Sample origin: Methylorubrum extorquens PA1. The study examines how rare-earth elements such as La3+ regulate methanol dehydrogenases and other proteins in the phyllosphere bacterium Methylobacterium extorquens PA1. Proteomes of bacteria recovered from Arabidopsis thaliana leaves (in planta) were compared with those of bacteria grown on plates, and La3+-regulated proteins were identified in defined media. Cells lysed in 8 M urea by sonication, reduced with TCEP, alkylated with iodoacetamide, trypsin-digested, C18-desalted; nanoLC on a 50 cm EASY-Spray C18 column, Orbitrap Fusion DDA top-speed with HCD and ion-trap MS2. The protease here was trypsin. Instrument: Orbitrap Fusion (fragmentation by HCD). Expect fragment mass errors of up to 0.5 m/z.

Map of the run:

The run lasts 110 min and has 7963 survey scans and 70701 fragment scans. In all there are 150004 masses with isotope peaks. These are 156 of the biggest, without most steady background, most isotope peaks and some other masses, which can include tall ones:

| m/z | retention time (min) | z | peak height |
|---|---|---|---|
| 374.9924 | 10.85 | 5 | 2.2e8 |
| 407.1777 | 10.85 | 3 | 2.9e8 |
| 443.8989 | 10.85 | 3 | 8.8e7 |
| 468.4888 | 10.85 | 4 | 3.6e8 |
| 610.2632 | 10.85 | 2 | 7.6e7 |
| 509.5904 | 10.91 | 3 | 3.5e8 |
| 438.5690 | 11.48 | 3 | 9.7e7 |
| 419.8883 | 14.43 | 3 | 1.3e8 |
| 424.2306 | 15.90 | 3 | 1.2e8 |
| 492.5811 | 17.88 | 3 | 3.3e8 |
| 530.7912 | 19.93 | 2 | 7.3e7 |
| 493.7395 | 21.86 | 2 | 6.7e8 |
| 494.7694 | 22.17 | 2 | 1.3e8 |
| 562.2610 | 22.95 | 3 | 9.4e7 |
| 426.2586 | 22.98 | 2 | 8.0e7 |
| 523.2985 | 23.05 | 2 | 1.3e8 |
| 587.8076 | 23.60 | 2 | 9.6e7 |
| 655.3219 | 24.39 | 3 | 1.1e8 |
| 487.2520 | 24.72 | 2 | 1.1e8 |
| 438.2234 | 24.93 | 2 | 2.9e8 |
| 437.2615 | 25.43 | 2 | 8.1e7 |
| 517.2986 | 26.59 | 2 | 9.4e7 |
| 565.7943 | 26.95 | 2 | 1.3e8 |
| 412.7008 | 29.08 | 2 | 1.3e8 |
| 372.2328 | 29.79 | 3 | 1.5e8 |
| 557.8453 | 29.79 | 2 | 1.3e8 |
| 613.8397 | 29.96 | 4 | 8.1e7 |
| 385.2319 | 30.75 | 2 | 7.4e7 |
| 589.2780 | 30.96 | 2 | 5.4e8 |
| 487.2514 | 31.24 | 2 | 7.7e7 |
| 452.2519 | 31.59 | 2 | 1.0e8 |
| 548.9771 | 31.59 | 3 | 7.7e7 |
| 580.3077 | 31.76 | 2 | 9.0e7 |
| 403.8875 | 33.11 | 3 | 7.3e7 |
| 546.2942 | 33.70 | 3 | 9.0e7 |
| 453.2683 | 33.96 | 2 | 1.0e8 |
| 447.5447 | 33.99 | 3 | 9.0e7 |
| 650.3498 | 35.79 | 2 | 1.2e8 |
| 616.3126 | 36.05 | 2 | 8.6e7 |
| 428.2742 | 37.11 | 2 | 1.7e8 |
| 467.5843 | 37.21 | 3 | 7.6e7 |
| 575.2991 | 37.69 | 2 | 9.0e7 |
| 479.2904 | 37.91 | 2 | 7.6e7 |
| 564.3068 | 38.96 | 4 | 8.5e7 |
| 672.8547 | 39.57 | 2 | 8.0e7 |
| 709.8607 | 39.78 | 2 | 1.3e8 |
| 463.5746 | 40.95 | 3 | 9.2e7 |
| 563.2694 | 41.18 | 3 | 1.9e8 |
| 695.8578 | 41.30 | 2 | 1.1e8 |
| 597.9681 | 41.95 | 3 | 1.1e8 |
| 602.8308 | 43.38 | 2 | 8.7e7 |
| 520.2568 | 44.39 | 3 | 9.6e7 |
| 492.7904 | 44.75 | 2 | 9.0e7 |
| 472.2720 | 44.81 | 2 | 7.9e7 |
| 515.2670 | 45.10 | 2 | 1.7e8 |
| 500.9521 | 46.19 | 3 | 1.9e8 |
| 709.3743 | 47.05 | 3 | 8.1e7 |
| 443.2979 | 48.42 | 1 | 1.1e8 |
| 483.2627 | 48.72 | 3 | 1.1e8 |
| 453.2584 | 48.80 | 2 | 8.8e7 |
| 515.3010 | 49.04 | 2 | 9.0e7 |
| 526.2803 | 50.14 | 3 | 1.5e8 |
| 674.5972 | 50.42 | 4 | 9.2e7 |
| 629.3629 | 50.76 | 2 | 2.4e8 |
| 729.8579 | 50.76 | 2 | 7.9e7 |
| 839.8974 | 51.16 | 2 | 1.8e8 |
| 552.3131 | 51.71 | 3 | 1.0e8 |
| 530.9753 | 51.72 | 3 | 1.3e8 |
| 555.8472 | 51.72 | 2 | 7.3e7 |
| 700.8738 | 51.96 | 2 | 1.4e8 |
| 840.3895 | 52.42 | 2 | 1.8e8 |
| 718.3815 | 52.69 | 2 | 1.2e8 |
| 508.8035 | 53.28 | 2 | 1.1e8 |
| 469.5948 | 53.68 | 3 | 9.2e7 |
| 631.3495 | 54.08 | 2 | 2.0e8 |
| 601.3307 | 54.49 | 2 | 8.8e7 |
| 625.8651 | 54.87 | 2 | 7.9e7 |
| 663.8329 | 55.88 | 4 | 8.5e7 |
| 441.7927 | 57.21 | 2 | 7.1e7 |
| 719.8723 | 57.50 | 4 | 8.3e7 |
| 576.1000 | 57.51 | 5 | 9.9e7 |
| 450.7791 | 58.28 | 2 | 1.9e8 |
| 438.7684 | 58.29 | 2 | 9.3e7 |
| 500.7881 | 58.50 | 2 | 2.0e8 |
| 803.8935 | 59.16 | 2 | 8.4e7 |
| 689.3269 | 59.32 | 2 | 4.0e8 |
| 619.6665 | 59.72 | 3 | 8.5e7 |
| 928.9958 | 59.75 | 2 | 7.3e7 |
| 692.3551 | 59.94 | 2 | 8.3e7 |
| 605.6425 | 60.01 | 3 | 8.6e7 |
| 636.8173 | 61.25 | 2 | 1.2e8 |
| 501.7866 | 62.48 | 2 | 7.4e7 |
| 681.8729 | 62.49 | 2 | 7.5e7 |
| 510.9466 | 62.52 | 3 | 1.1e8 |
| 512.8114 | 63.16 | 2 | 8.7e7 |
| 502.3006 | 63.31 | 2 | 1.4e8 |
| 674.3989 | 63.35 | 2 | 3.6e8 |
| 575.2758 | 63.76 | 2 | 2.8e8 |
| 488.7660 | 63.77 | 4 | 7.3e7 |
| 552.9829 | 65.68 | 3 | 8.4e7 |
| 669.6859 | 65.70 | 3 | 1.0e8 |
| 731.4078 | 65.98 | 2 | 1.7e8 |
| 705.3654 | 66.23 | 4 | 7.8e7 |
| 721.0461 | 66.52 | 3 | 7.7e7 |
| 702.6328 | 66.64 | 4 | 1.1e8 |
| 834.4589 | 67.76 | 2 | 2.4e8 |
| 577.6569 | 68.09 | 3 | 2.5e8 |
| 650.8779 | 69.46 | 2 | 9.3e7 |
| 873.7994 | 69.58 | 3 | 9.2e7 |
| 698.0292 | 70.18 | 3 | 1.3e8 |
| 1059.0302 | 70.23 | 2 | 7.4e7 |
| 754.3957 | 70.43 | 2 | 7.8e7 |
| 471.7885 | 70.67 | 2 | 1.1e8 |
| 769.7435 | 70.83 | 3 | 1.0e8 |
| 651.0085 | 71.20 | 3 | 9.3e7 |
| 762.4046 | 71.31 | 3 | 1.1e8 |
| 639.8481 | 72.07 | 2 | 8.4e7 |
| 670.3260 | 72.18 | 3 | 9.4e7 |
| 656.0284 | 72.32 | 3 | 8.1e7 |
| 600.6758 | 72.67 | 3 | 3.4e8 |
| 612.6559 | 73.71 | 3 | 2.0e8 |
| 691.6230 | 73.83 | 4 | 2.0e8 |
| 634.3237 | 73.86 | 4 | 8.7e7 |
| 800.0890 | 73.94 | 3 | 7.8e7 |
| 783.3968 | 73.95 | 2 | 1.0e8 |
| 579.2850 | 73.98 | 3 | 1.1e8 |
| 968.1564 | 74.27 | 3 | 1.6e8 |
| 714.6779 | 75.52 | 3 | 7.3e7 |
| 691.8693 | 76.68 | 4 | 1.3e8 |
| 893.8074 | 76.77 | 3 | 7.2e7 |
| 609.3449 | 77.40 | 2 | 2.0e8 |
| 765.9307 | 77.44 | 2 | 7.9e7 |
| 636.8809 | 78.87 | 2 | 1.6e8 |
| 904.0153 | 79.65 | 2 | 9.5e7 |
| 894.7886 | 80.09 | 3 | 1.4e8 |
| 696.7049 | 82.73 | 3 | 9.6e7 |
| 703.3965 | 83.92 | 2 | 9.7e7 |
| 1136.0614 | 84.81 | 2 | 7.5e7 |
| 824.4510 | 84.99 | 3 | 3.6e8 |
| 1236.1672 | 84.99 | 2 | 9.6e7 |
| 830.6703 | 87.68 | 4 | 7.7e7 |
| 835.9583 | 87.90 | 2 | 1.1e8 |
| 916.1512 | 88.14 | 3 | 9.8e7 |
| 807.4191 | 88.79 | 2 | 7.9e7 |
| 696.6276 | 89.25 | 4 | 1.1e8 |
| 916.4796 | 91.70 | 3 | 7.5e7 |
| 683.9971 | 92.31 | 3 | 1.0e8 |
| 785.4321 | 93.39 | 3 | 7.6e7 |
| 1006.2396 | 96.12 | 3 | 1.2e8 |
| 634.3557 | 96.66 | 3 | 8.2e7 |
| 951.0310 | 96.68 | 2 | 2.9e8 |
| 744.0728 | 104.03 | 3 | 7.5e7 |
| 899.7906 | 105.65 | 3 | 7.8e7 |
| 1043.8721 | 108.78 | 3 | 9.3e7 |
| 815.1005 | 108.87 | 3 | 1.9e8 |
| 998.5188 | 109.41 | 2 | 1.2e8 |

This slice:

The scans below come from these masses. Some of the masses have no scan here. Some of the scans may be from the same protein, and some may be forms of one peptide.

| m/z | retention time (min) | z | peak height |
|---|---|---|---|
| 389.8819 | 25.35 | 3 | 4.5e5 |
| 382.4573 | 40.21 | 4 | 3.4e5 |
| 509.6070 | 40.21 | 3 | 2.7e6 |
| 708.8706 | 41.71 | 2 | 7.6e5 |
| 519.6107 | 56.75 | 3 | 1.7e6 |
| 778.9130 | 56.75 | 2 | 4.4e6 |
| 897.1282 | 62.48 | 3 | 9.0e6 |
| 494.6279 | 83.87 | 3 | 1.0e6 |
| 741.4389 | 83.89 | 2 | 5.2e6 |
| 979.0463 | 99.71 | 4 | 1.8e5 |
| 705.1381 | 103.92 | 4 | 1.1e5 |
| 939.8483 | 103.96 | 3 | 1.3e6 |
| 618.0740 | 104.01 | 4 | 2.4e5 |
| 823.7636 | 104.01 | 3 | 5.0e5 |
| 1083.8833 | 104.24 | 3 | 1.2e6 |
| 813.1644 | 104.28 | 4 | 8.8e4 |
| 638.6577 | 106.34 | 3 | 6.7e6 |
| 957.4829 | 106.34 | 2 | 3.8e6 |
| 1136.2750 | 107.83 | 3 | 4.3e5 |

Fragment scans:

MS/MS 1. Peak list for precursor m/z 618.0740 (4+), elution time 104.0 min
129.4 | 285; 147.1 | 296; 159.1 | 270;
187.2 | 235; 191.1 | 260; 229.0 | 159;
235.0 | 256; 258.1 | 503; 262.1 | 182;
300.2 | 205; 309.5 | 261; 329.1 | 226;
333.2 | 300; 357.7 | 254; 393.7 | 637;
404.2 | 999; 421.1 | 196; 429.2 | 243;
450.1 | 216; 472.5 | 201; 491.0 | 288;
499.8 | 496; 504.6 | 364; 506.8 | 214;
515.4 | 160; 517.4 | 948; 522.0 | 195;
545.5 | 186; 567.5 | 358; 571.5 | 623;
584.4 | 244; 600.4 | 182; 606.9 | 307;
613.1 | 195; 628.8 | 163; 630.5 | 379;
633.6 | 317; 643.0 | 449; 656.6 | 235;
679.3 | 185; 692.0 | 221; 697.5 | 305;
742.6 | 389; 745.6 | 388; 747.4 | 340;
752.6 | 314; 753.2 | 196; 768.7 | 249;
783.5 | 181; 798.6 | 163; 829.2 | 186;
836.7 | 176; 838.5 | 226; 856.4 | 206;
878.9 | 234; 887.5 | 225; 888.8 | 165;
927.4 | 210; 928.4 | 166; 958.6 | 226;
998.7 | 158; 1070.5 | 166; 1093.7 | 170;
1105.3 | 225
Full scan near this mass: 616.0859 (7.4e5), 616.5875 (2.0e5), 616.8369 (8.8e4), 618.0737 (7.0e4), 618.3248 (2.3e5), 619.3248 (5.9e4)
Ion assignments: {"262.1": "y2 +SR", "333.2": "y3 +A", "404.2": "y4 +A", "517.4": "y5 +L", "630.5": "y6 +L", "745.6": "y7 +D", "887.5": "y9 +AA", "958.6": "y10 +A", "329.1": "b3 +AAW", "927.4": "b10", "571.5": "b12^2 +VD", "606.9": "b13^2 +A", "692.0": "b15^2 +AV", "747.4": "b16-H2O^2", "159.1": "imm W"}
Leading candidate: AAWVKGGAADVDAAVEAAADLLAASR (almost certain, 99%)
Protein: Tungsten-containing formylmethanofuran dehydrogenase, subunit B (Mext_1827, A0ABF7PFG9, Methylorubrum extorquens)

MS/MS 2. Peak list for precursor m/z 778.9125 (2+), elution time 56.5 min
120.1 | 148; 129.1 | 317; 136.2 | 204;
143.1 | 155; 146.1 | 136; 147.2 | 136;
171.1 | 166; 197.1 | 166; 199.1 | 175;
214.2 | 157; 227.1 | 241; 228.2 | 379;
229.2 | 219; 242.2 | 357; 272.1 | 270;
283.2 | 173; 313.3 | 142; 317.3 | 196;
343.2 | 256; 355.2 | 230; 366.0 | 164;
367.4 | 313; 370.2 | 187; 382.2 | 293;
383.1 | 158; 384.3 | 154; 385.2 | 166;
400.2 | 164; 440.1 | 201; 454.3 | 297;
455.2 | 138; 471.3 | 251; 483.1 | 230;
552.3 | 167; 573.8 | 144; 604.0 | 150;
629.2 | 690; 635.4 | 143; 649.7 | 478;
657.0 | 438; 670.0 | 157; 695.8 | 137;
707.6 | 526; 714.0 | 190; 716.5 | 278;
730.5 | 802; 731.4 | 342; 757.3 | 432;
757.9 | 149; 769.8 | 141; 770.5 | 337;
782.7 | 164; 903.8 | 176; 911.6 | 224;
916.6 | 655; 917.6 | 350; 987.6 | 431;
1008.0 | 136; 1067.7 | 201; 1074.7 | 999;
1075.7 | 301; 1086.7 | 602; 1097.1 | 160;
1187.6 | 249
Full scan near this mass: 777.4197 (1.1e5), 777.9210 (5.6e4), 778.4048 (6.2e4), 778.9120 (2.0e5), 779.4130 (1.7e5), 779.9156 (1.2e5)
Ion assignments: {"343.2": "y3 +APR", "471.3": "y4 +Q", "730.5": "y7 +TTG", "366.0": "y7^2", "916.6": "y8 +W", "987.6": "y9 +A", "1074.7": "y10 +S", "1187.6": "y11 +L", "143.1": "b2 +AA", "242.2": "b3 +V", "370.2": "b4 +Q", "1086.7": "b11", "454.3": "y4-NH3", "911.6": "b9-NH3", "214.2": "a3", "731.4": "y7 13C", "917.6": "y8 13C", "1075.7": "y10 13C"}
Leading candidate: AAVQLSAWTTGQAPR (almost certain, 99%)
Protein: Tungsten-containing formylmethanofuran dehydrogenase, subunit B (Mext_1827, A0ABF7PFG9, Methylorubrum extorquens)

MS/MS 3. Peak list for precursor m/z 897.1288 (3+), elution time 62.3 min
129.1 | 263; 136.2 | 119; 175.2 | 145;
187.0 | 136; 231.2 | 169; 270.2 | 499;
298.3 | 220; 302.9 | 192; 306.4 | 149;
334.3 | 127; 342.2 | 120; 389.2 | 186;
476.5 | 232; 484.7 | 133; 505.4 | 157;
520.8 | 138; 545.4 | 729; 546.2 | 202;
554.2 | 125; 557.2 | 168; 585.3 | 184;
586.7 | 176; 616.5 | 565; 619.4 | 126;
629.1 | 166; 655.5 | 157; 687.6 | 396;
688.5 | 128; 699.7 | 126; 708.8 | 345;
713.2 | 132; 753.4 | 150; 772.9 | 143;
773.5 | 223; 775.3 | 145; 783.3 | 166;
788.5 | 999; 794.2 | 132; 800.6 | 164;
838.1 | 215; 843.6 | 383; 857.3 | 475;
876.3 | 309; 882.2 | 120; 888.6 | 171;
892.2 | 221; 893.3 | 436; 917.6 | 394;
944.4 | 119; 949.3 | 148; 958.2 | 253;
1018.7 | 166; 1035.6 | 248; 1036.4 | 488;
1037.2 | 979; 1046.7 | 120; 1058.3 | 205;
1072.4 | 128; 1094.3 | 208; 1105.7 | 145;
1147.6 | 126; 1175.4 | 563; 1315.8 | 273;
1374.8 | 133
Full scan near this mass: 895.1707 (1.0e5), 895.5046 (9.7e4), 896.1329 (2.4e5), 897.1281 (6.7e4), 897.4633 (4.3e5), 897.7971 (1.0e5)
Ion assignments: {"175.2": "y1 +R", "389.2": "y3 +LT", "545.4": "y5 +GV", "616.5": "y6 +A", "687.6": "y7 +A", "788.5": "y8 +T", "917.6": "y9 +E", "1018.7": "y10 +T", "1147.6": "y11 +E", "1315.8": "y13 +PA", "708.8": "y14^2 +T", "772.9": "y15^2 +K", "857.3": "y17^2 +PA", "958.2": "y19^2 +SD", "1058.3": "y21^2 +EA", "1175.4": "y23^2 +YA", "270.2": "b3 +GVI", "1374.8": "b14", "129.1": "a2", "136.2": "imm Y", "688.5": "y7 13C"}
Leading candidate: GVIAYAEASDPAKTPAETETAAGVLTR (almost certain, 99%)
Protein: Tungsten-containing formylmethanofuran dehydrogenase, subunit B (Mext_1827, A0ABF7PFG9, Methylorubrum extorquens)

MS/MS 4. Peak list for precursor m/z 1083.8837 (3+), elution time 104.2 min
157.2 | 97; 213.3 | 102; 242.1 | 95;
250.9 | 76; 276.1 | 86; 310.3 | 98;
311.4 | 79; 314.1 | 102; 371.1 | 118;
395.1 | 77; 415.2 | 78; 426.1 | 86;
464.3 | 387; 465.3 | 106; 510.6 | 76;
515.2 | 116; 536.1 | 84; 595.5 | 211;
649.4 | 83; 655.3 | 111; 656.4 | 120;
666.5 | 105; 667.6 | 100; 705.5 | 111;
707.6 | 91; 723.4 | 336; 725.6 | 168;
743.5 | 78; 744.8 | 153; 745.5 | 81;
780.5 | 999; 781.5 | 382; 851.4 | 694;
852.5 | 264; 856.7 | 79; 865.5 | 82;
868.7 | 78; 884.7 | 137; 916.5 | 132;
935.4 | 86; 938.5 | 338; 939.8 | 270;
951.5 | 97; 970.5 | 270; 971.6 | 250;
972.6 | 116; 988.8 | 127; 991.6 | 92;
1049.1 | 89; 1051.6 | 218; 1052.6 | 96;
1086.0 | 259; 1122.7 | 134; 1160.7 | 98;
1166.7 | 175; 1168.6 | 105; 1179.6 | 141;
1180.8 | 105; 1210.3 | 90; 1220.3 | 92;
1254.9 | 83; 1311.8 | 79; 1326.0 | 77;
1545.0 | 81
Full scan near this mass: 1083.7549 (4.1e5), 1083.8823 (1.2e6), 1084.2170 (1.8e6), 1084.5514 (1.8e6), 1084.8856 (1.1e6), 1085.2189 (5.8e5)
Ion assignments: {"276.1": "y2 +TR", "464.3": "y4 +ST", "723.4": "y7 +GAM", "780.5": "y8 +G", "851.4": "y9 +A", "938.5": "y10 +S", "1051.6": "y11 +L", "1122.7": "y12 +A", "1179.6": "y13 +G", "415.2": "b4", "656.4": "b7 +LGA", "743.5": "b8 +S", "856.7": "b9 +L", "1311.8": "b14", "649.4": "y6-NH3", "157.2": "a2 or y1-H2O", "465.3": "y4 13C", "781.5": "y8 13C", "852.5": "y9 13C", "1052.6": "y11 13C", "1180.8": "y13 13C"}
Leading candidate: LAETLGASLDPVSGPSVYAELGALSAGGAMSTTR (almost certain, 99%)
Protein: Tungsten-containing formylmethanofuran dehydrogenase, subunit B (Mext_1827, A0ABF7PFG9, Methylorubrum extorquens)

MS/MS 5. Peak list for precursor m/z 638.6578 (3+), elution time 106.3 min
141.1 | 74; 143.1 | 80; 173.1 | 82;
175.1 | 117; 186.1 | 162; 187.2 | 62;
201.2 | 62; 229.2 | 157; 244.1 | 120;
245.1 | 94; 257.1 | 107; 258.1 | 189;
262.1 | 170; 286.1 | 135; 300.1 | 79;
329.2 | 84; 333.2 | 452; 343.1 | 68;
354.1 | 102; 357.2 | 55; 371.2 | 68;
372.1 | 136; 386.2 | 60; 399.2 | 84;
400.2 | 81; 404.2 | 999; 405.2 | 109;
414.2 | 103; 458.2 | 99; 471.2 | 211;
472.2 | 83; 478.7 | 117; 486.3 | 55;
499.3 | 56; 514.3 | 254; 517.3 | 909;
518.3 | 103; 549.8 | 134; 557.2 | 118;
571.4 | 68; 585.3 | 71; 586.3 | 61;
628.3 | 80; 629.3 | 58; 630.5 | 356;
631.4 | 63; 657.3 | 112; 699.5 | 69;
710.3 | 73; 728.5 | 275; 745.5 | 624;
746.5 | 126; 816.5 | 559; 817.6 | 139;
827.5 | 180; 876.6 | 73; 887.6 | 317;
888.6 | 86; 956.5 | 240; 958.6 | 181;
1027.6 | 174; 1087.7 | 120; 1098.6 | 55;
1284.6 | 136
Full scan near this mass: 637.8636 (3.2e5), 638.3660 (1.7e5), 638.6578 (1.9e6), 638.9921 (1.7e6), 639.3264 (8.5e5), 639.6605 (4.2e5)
Against scan 1, this peptide measures about 555.32 Da lighter. Shared peaks include that scan's y2, y3, y4, y5, y6, y7, y9 and y10. Moved by the same mass, divided by the ion's charge: that scan's b10 to 372.1 (b5 here), b13^2 to 329.2 (b8^2 here), b15^2 to 414.2 (b10^2 here).
Ion assignments: {"175.1": "y1 +R", "262.1": "y2 +S", "333.2": "y3 +A", "404.2": "y4 +A", "517.3": "y5 +L", "630.5": "y6 +L", "745.5": "y7 +D", "816.5": "y8 +A", "887.6": "y9 +A", "958.6": "y10 +A", "1087.7": "y11 +E", "186.1": "b3 +GGA", "257.1": "b4 +A", "372.1": "b5 +D", "471.2": "b6 +V", "586.3": "b7 +D", "657.3": "b8 +A", "329.2": "b8^2", "827.5": "b10 +AV", "414.2": "b10^2", "956.5": "b11 +E", "478.7": "b11^2", "1027.6": "b12 +A", "514.3": "b12^2", "1098.6": "b13 +A", "549.8": "b13^2", "1284.6": "b15 +AD", "699.5": "b16^2 +L", "244.1": "y2-H2O", "386.2": "y4-H2O", "499.3": "y5-H2O", "710.3": "b9-H2O", "229.2": "a4", "728.5": "b9 or y7-NH3", "405.2": "y4 13C", "472.2": "b6 13C", "518.3": "y5 13C", "631.4": "y6 13C", "746.5": "y7 13C", "817.6": "y8 13C", "888.6": "y9 13C"}
Leading candidate: GGAADVDAAVEAAADLLAASR (almost certain, 99%)
Protein: Tungsten-containing formylmethanofuran dehydrogenase, subunit B (Mext_1827, A0ABF7PFG9, Methylorubrum extorquens)

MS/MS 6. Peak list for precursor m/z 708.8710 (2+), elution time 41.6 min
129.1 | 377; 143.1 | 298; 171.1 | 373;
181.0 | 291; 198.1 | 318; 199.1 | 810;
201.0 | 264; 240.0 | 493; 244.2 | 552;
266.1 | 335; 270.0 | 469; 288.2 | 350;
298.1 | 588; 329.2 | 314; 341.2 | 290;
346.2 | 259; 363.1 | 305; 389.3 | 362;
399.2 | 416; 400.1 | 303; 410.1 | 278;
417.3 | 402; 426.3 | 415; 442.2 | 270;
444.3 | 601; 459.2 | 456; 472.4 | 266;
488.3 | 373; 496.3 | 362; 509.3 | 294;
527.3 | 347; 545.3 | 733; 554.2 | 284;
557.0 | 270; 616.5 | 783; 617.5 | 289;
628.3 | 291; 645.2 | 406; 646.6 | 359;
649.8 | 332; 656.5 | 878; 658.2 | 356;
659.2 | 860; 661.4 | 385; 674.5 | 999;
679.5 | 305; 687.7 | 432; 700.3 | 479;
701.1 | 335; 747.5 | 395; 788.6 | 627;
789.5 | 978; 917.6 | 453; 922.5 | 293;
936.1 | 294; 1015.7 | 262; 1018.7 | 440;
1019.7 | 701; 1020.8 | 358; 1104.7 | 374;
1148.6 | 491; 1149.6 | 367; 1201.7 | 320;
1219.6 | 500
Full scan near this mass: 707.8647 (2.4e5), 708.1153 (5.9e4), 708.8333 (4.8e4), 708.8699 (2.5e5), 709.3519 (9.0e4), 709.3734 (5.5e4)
Relative to scan 3, the neutral mass is about 1272.64 Da lighter. Recurring here: that scan's y3, y5, y6, y7, y8, y9 and y10.
Ion assignments: {"389.3": "y3 +LTR", "488.3": "y4 +V", "545.3": "y5 +G", "616.5": "y6 +A", "687.7": "y7 +A", "788.6": "y8 +T", "917.6": "y9 +E", "1018.7": "y10 +T", "199.1": "b2 +TP", "270.0": "b3 +A", "399.2": "b4 +E", "181.0": "b2-H2O", "171.1": "a2", "472.4": "a5", "700.3": "precursor-H2O^2", "617.5": "y6 13C"}
Leading candidate: TPAETETAAGVLTR (almost certain, 99%)
Protein: Tungsten-containing formylmethanofuran dehydrogenase, subunit B (Mext_1827, A0ABF7PFG9, Methylorubrum extorquens)

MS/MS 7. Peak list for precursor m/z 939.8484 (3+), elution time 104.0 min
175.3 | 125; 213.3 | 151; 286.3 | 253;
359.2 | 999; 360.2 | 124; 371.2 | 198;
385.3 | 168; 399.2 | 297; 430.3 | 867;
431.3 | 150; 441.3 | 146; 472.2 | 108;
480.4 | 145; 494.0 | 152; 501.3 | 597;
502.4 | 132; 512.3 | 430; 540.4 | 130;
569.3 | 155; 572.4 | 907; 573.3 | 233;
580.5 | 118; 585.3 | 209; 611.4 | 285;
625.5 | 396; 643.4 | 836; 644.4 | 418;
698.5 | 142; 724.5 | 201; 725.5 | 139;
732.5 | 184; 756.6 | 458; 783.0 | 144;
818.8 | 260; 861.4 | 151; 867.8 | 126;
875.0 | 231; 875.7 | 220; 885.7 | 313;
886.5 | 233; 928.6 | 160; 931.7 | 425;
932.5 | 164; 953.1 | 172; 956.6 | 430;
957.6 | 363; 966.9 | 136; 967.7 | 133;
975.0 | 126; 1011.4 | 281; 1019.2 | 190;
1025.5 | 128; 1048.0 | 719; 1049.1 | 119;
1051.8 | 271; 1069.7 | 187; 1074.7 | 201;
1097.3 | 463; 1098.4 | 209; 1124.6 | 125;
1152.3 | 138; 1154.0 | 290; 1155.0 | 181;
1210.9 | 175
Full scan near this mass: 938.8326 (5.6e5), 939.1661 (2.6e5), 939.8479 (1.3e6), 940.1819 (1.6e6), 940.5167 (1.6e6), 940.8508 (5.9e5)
Ion assignments: {"175.3": "y1 +R", "359.2": "y3 +PS", "430.3": "y4 +A", "501.3": "y5 +A", "572.4": "y6 +A", "643.4": "y7 +A", "756.6": "y8 +I", "885.7": "y9 +E", "956.6": "y10 +A", "1069.7": "y11 +I", "1019.2": "y19^2", "1048.0": "y20^2 +G", "1097.3": "y21^2 +V", "1154.0": "y22^2 +I", "286.3": "b3 +ADV", "399.2": "b4 +I", "512.3": "b5 +L", "625.5": "b6 +I", "724.5": "b7 +V", "1051.8": "b10 +GNR", "818.8": "b15^2", "931.7": "b17^2 +LI", "875.0": "b16^2 or y17-H2O^2", "360.2": "y3 13C", "431.3": "y4 13C", "502.4": "y5 13C", "573.3": "y6 13C", "644.4": "y7 13C"}
Leading candidate: ADVILIVGNRPWDGELIAEIAAAAPSR (almost certain, 99%)
Protein: Tungsten-containing formylmethanofuran dehydrogenase, subunit B (Mext_1827, A0ABF7PFG9, Methylorubrum extorquens)

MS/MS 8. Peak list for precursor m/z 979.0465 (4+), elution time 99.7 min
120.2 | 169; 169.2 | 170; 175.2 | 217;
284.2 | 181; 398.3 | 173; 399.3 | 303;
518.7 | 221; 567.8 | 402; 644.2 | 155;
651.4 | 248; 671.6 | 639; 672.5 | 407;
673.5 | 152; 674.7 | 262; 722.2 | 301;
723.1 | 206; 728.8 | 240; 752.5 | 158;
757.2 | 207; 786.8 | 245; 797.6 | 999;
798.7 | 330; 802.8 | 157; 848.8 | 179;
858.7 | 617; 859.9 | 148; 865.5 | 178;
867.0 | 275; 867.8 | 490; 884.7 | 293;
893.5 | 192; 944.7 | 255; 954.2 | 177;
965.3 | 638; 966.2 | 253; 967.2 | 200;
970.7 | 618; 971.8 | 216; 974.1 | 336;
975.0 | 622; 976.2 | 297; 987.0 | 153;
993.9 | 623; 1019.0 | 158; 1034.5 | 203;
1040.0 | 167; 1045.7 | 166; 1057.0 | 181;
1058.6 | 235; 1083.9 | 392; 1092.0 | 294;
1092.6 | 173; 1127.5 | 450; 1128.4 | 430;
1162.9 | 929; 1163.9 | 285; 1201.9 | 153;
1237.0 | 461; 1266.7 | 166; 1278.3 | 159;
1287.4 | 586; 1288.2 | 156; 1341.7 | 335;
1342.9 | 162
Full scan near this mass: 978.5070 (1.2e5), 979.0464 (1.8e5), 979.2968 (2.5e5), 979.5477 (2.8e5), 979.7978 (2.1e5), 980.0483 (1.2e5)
Ion assignments: {"175.2": "y1 +R", "797.6": "y7", "399.3": "y7^2", "944.7": "y8 +F", "1058.6": "y9 +N", "1341.7": "y11 +PW", "671.6": "y11^2", "893.5": "b9", "567.8": "b11^2 +LQ", "802.8": "b15^2", "965.3": "b18^2 +EPV", "993.9": "b19^2 +G", "1092.0": "b21^2 +PV", "1127.5": "b22^2 +A", "1162.9": "b23^2 +A", "865.5": "a9", "722.2": "y12^2 or b21-H2O^3", "120.2": "imm F", "798.7": "y7 13C", "1342.9": "y11 13C"}
Leading candidate: VIPARAEGVLQIVTREPVGPVAAFTPWNFPINQAVR (highly likely, 90%)
Protein: NAD-dependent succinate-semialdehyde dehydrogenase (KEC54_23575, A0AAX3WCX7, Methylorubrum extorquens)

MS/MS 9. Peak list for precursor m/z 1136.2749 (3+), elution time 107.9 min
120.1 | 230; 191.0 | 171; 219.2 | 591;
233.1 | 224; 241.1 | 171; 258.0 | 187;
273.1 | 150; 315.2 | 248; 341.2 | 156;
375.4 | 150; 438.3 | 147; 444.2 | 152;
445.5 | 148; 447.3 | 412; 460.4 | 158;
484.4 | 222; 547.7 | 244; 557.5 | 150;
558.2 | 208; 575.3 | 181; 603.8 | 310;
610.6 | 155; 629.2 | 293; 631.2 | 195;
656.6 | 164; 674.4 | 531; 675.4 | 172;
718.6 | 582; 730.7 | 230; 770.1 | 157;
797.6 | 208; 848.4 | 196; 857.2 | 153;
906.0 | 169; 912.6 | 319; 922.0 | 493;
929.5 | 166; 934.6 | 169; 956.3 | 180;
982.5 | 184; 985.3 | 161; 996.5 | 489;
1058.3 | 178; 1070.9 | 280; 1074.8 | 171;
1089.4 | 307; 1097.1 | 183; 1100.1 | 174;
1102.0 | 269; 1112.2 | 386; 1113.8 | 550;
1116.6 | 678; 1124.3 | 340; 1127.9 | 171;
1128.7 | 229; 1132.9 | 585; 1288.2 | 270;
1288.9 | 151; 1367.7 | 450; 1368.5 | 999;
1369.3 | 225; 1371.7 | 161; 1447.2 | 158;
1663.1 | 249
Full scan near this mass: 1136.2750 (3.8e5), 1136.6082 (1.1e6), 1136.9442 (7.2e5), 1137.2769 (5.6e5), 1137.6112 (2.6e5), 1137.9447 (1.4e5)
Ion assignments: {"484.4": "y4", "718.6": "y6 +PH", "1367.7": "y26^2", "219.2": "b2 +AF", "447.3": "b4 +LD", "575.3": "b6 +AG", "674.4": "b7 +V", "922.0": "b19^2", "1288.9": "b26^2", "557.5": "b6-H2O", "996.5": "b11-H2O", "191.0": "a2", "656.6": "b14^2 or b7-H2O", "120.1": "imm F", "675.4": "b7 13C"}
Leading candidate: AFLDAGVPGDALALVYGDPAEISGYLIPHPVIR (about even, 60%); alternatively other (about even, 40%)
Protein: NAD-dependent succinate-semialdehyde dehydrogenase (KEC54_23575, A0AAX3WCX7, Methylorubrum extorquens), if the peptide is right

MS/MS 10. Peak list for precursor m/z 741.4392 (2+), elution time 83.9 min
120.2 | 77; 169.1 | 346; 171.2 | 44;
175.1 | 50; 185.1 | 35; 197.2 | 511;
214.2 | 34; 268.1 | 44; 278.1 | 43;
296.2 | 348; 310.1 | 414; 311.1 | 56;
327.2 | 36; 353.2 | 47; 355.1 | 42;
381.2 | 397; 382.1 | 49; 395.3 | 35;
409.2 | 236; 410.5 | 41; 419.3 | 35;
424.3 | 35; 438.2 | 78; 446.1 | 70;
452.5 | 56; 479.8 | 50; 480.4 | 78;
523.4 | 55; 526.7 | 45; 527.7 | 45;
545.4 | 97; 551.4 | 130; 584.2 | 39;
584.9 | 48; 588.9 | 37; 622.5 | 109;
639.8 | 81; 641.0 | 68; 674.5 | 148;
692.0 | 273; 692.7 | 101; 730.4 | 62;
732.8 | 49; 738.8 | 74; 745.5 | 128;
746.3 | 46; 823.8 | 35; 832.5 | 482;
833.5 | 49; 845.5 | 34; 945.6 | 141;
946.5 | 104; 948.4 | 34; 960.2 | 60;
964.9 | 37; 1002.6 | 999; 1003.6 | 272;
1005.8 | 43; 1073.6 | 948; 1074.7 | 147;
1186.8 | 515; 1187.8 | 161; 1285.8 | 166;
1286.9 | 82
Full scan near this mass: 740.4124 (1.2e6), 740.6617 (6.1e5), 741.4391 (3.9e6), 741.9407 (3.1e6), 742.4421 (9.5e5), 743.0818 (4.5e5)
Ion assignments: {"175.1": "y1 +R", "545.4": "y5", "674.5": "y6 +E", "745.5": "y7 +A", "832.5": "y8 +S", "945.6": "y9 +L", "1002.6": "y10 +G", "1073.6": "y11 +A", "1186.8": "y12 +L", "1285.8": "y13 +V", "692.0": "y14^2 +P", "197.2": "b2 +VP", "296.2": "b3 +V", "409.2": "b4 +L", "480.4": "b5 +A", "278.1": "b3-H2O", "169.1": "a2", "452.5": "a5", "622.5": "a7", "746.3": "y7 13C", "833.5": "y8 13C", "946.5": "y9 13C", "1003.6": "y10 13C", "1074.7": "y11 13C", "1187.8": "y12 13C", "1286.9": "y13 13C"}
Leading candidate: VPVLAGLSAEVSALR (almost certain, 99%)
Protein: Tungsten-containing formylmethanofuran dehydrogenase, subunit B (Mext_1827, A0ABF7PFG9, Methylorubrum extorquens)

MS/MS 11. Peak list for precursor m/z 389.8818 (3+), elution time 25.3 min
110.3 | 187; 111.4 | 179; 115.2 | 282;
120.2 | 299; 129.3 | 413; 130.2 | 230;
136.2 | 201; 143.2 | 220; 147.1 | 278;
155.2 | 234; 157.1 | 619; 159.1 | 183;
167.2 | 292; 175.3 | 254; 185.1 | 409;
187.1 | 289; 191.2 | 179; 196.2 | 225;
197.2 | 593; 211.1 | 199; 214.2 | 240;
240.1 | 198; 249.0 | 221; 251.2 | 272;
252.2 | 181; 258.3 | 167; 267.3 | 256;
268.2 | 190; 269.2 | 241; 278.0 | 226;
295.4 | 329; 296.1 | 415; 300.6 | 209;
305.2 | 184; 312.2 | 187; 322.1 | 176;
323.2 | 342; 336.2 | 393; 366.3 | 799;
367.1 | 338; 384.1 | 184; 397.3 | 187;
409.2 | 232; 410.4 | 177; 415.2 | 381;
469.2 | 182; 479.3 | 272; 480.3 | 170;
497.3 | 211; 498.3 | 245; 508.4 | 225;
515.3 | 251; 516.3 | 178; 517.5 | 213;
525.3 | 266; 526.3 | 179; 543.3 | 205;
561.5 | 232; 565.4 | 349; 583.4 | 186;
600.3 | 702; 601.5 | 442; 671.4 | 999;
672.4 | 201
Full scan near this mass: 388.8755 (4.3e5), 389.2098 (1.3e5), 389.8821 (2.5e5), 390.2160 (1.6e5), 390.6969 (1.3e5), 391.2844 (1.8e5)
Ion assignments: {"147.1": "y1 +K", "278.0": "y2 +M", "415.2": "y3 +H", "543.3": "y4 +Q", "600.3": "y5 +G", "300.6": "y5^2", "671.4": "y6 +A", "336.2": "y6^2", "497.3": "b5", "366.3": "b4-H2O", "214.2": "a2", "672.4": "y6 13C"}
Leading candidate: QLAALAGQHMK (almost certain, 99%)
Protein: NAD-dependent succinate-semialdehyde dehydrogenase (KEC54_23575, A0AAX3WCX7, Methylorubrum extorquens)

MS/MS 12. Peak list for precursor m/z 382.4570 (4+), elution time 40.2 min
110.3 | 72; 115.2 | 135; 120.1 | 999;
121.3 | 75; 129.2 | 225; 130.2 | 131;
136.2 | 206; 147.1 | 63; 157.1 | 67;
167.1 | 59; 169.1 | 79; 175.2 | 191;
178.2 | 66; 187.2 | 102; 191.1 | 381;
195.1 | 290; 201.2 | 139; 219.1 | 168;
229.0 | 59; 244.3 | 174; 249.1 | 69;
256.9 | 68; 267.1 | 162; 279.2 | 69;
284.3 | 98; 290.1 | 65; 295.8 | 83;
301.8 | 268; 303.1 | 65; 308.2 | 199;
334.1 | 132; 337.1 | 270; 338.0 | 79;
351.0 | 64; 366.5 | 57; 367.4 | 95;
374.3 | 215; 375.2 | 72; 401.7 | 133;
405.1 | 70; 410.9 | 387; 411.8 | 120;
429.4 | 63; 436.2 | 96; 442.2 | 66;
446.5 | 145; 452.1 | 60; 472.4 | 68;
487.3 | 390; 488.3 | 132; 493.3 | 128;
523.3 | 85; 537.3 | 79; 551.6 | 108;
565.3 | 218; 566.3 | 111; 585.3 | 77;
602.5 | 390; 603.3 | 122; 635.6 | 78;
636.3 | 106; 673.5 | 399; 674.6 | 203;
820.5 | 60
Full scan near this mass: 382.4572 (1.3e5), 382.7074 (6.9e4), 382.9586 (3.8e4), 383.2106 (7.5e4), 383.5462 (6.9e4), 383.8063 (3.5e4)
Ion assignments: {"175.2": "y1 +R", "374.3": "y3 +AK", "487.3": "y4 +L", "244.3": "y4^2", "602.5": "y5 +D", "301.8": "y5^2", "673.5": "y6 +A", "820.5": "y7 +F", "410.9": "y7^2", "446.5": "y8^2 +A", "195.1": "b2 +GH", "308.2": "b3 +L", "436.2": "b5 +AG", "565.3": "b6 +E", "636.3": "b7 +A", "157.1": "y1-H2O", "290.1": "b3-H2O", "167.1": "a2", "120.1": "imm F", "375.2": "y3 13C", "488.3": "y4 13C", "603.3": "y5 13C", "674.6": "y6 13C"}
Leading candidate: GHLAGEAAFADLAKR (almost certain, 99%)
Protein: Tungsten-containing formylmethanofuran dehydrogenase, subunit B (Mext_1827, A0ABF7PFG9, Methylorubrum extorquens)

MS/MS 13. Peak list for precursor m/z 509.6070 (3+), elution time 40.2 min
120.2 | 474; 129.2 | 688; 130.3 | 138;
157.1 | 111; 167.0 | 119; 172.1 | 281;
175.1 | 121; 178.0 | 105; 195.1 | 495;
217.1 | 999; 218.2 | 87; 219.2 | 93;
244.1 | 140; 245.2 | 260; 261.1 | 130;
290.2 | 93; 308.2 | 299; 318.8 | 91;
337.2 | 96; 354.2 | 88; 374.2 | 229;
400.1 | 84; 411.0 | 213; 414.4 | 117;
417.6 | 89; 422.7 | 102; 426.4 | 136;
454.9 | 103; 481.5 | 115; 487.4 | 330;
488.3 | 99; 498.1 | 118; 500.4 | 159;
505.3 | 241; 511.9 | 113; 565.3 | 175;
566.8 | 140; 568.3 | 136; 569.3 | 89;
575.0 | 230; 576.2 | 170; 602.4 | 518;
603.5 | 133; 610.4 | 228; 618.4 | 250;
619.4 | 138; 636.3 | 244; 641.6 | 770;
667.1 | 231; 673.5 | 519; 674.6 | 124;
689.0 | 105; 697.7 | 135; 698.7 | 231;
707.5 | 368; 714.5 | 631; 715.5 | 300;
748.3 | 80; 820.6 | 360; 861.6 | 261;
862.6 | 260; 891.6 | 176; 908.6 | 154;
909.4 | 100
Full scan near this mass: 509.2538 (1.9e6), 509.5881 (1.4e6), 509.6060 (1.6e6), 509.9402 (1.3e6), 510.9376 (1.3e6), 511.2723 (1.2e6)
The same neutral mass as scan 12, in a different charge state and at about the same time. The peaks in common include scan 12's b7, y1, y3, y4, y5, y6, y7 and y7^2.
Ion assignments: {"175.1": "y1 +R", "374.2": "y3 +AK", "487.4": "y4 +L", "602.4": "y5 +D", "673.5": "y6 +A", "820.6": "y7 +F", "411.0": "y7^2", "891.6": "y8 +A", "575.0": "y11^2 +GEA", "610.4": "y12^2 +A", "667.1": "y13^2 +L", "195.1": "b2 +GH", "308.2": "b3 +L", "565.3": "b6 +AGE", "636.3": "b7 +A", "318.8": "b7^2", "707.5": "b8 +A", "354.2": "b8^2", "290.2": "b3-H2O", "511.9": "b11-H2O^2", "167.0": "a2", "120.2": "imm F", "488.3": "y4 13C", "603.5": "y5 13C", "674.6": "y6 13C"}
Leading candidate: GHLAGEAAFADLAKR (almost certain, 99%)
Protein: Tungsten-containing formylmethanofuran dehydrogenase, subunit B (Mext_1827, A0ABF7PFG9, Methylorubrum extorquens)

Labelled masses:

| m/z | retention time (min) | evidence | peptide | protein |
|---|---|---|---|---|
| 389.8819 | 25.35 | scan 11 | QLAALAGQHMK | NAD-dependent succinate-semialdehyde dehydrogenase (A0AAX3WCX7) |
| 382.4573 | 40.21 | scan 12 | GHLAGEAAFADLAKR | Tungsten-containing formylmethanofuran dehydrogenase, subunit B (A0ABF7PFG9) |
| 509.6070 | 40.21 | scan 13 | GHLAGEAAFADLAKR | Tungsten-containing formylmethanofuran dehydrogenase, subunit B (A0ABF7PFG9) |
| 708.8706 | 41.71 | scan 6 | TPAETETAAGVLTR | Tungsten-containing formylmethanofuran dehydrogenase, subunit B (A0ABF7PFG9) |
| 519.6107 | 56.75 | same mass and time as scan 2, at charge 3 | AAVQLSAWTTGQAPR | Tungsten-containing formylmethanofuran dehydrogenase, subunit B (A0ABF7PFG9) |
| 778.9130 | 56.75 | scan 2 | AAVQLSAWTTGQAPR | Tungsten-containing formylmethanofuran dehydrogenase, subunit B (A0ABF7PFG9) |
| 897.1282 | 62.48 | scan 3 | GVIAYAEASDPAKTPAETETAAGVLTR | Tungsten-containing formylmethanofuran dehydrogenase, subunit B (A0ABF7PFG9) |
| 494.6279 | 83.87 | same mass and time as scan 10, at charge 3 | VPVLAGLSAEVSALR | Tungsten-containing formylmethanofuran dehydrogenase, subunit B (A0ABF7PFG9) |
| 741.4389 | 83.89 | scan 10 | VPVLAGLSAEVSALR | Tungsten-containing formylmethanofuran dehydrogenase, subunit B (A0ABF7PFG9) |
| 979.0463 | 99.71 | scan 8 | VIPARAEGVLQIVTREPVGPVAAFTPWNFPINQAVR | NAD-dependent succinate-semialdehyde dehydrogenase (A0AAX3WCX7) |
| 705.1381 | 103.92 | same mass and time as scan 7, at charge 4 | ADVILIVGNRPWDGELIAEIAAAAPSR | Tungsten-containing formylmethanofuran dehydrogenase, subunit B (A0ABF7PFG9) |
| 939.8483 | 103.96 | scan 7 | ADVILIVGNRPWDGELIAEIAAAAPSR | Tungsten-containing formylmethanofuran dehydrogenase, subunit B (A0ABF7PFG9) |
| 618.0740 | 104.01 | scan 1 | AAWVKGGAADVDAAVEAAADLLAASR | Tungsten-containing formylmethanofuran dehydrogenase, subunit B (A0ABF7PFG9) |
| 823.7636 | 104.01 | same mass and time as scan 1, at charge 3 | AAWVKGGAADVDAAVEAAADLLAASR | Tungsten-containing formylmethanofuran dehydrogenase, subunit B (A0ABF7PFG9) |
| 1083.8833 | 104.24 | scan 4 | LAETLGASLDPVSGPSVYAELGALSAGGAMSTTR | Tungsten-containing formylmethanofuran dehydrogenase, subunit B (A0ABF7PFG9) |
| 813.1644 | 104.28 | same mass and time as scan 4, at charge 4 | LAETLGASLDPVSGPSVYAELGALSAGGAMSTTR | Tungsten-containing formylmethanofuran dehydrogenase, subunit B (A0ABF7PFG9) |
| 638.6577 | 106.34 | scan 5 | GGAADVDAAVEAAADLLAASR | Tungsten-containing formylmethanofuran dehydrogenase, subunit B (A0ABF7PFG9) |
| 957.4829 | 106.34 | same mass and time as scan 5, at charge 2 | GGAADVDAAVEAAADLLAASR | Tungsten-containing formylmethanofuran dehydrogenase, subunit B (A0ABF7PFG9) |
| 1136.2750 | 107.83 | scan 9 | AFLDAGVPGDALALVYGDPAEISGYLIPHPVIR (uncertain) | NAD-dependent succinate-semialdehyde dehydrogenase (A0AAX3WCX7), if the peptide is right |

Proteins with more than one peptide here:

- Scans 1, 2, 3, 4, 5, 6, 7, 10, 12 and 13: 9 peptides of Tungsten-containing formylmethanofuran dehydrogenase, subunit B (Mext_1827, A0ABF7PFG9, Methylorubrum extorquens). These scans cover residues 2-42, 47-80, 87-113, 159-173, 223-237 and 324-350 of its 362 residues.
- Scans 8 and 11: 2 peptides of NAD-dependent succinate-semialdehyde dehydrogenase (KEC54_23575, A0AAX3WCX7, Methylorubrum extorquens). These scans cover residues 124-159 and 234-244 of its 477 residues. Scan 9 may belong here too.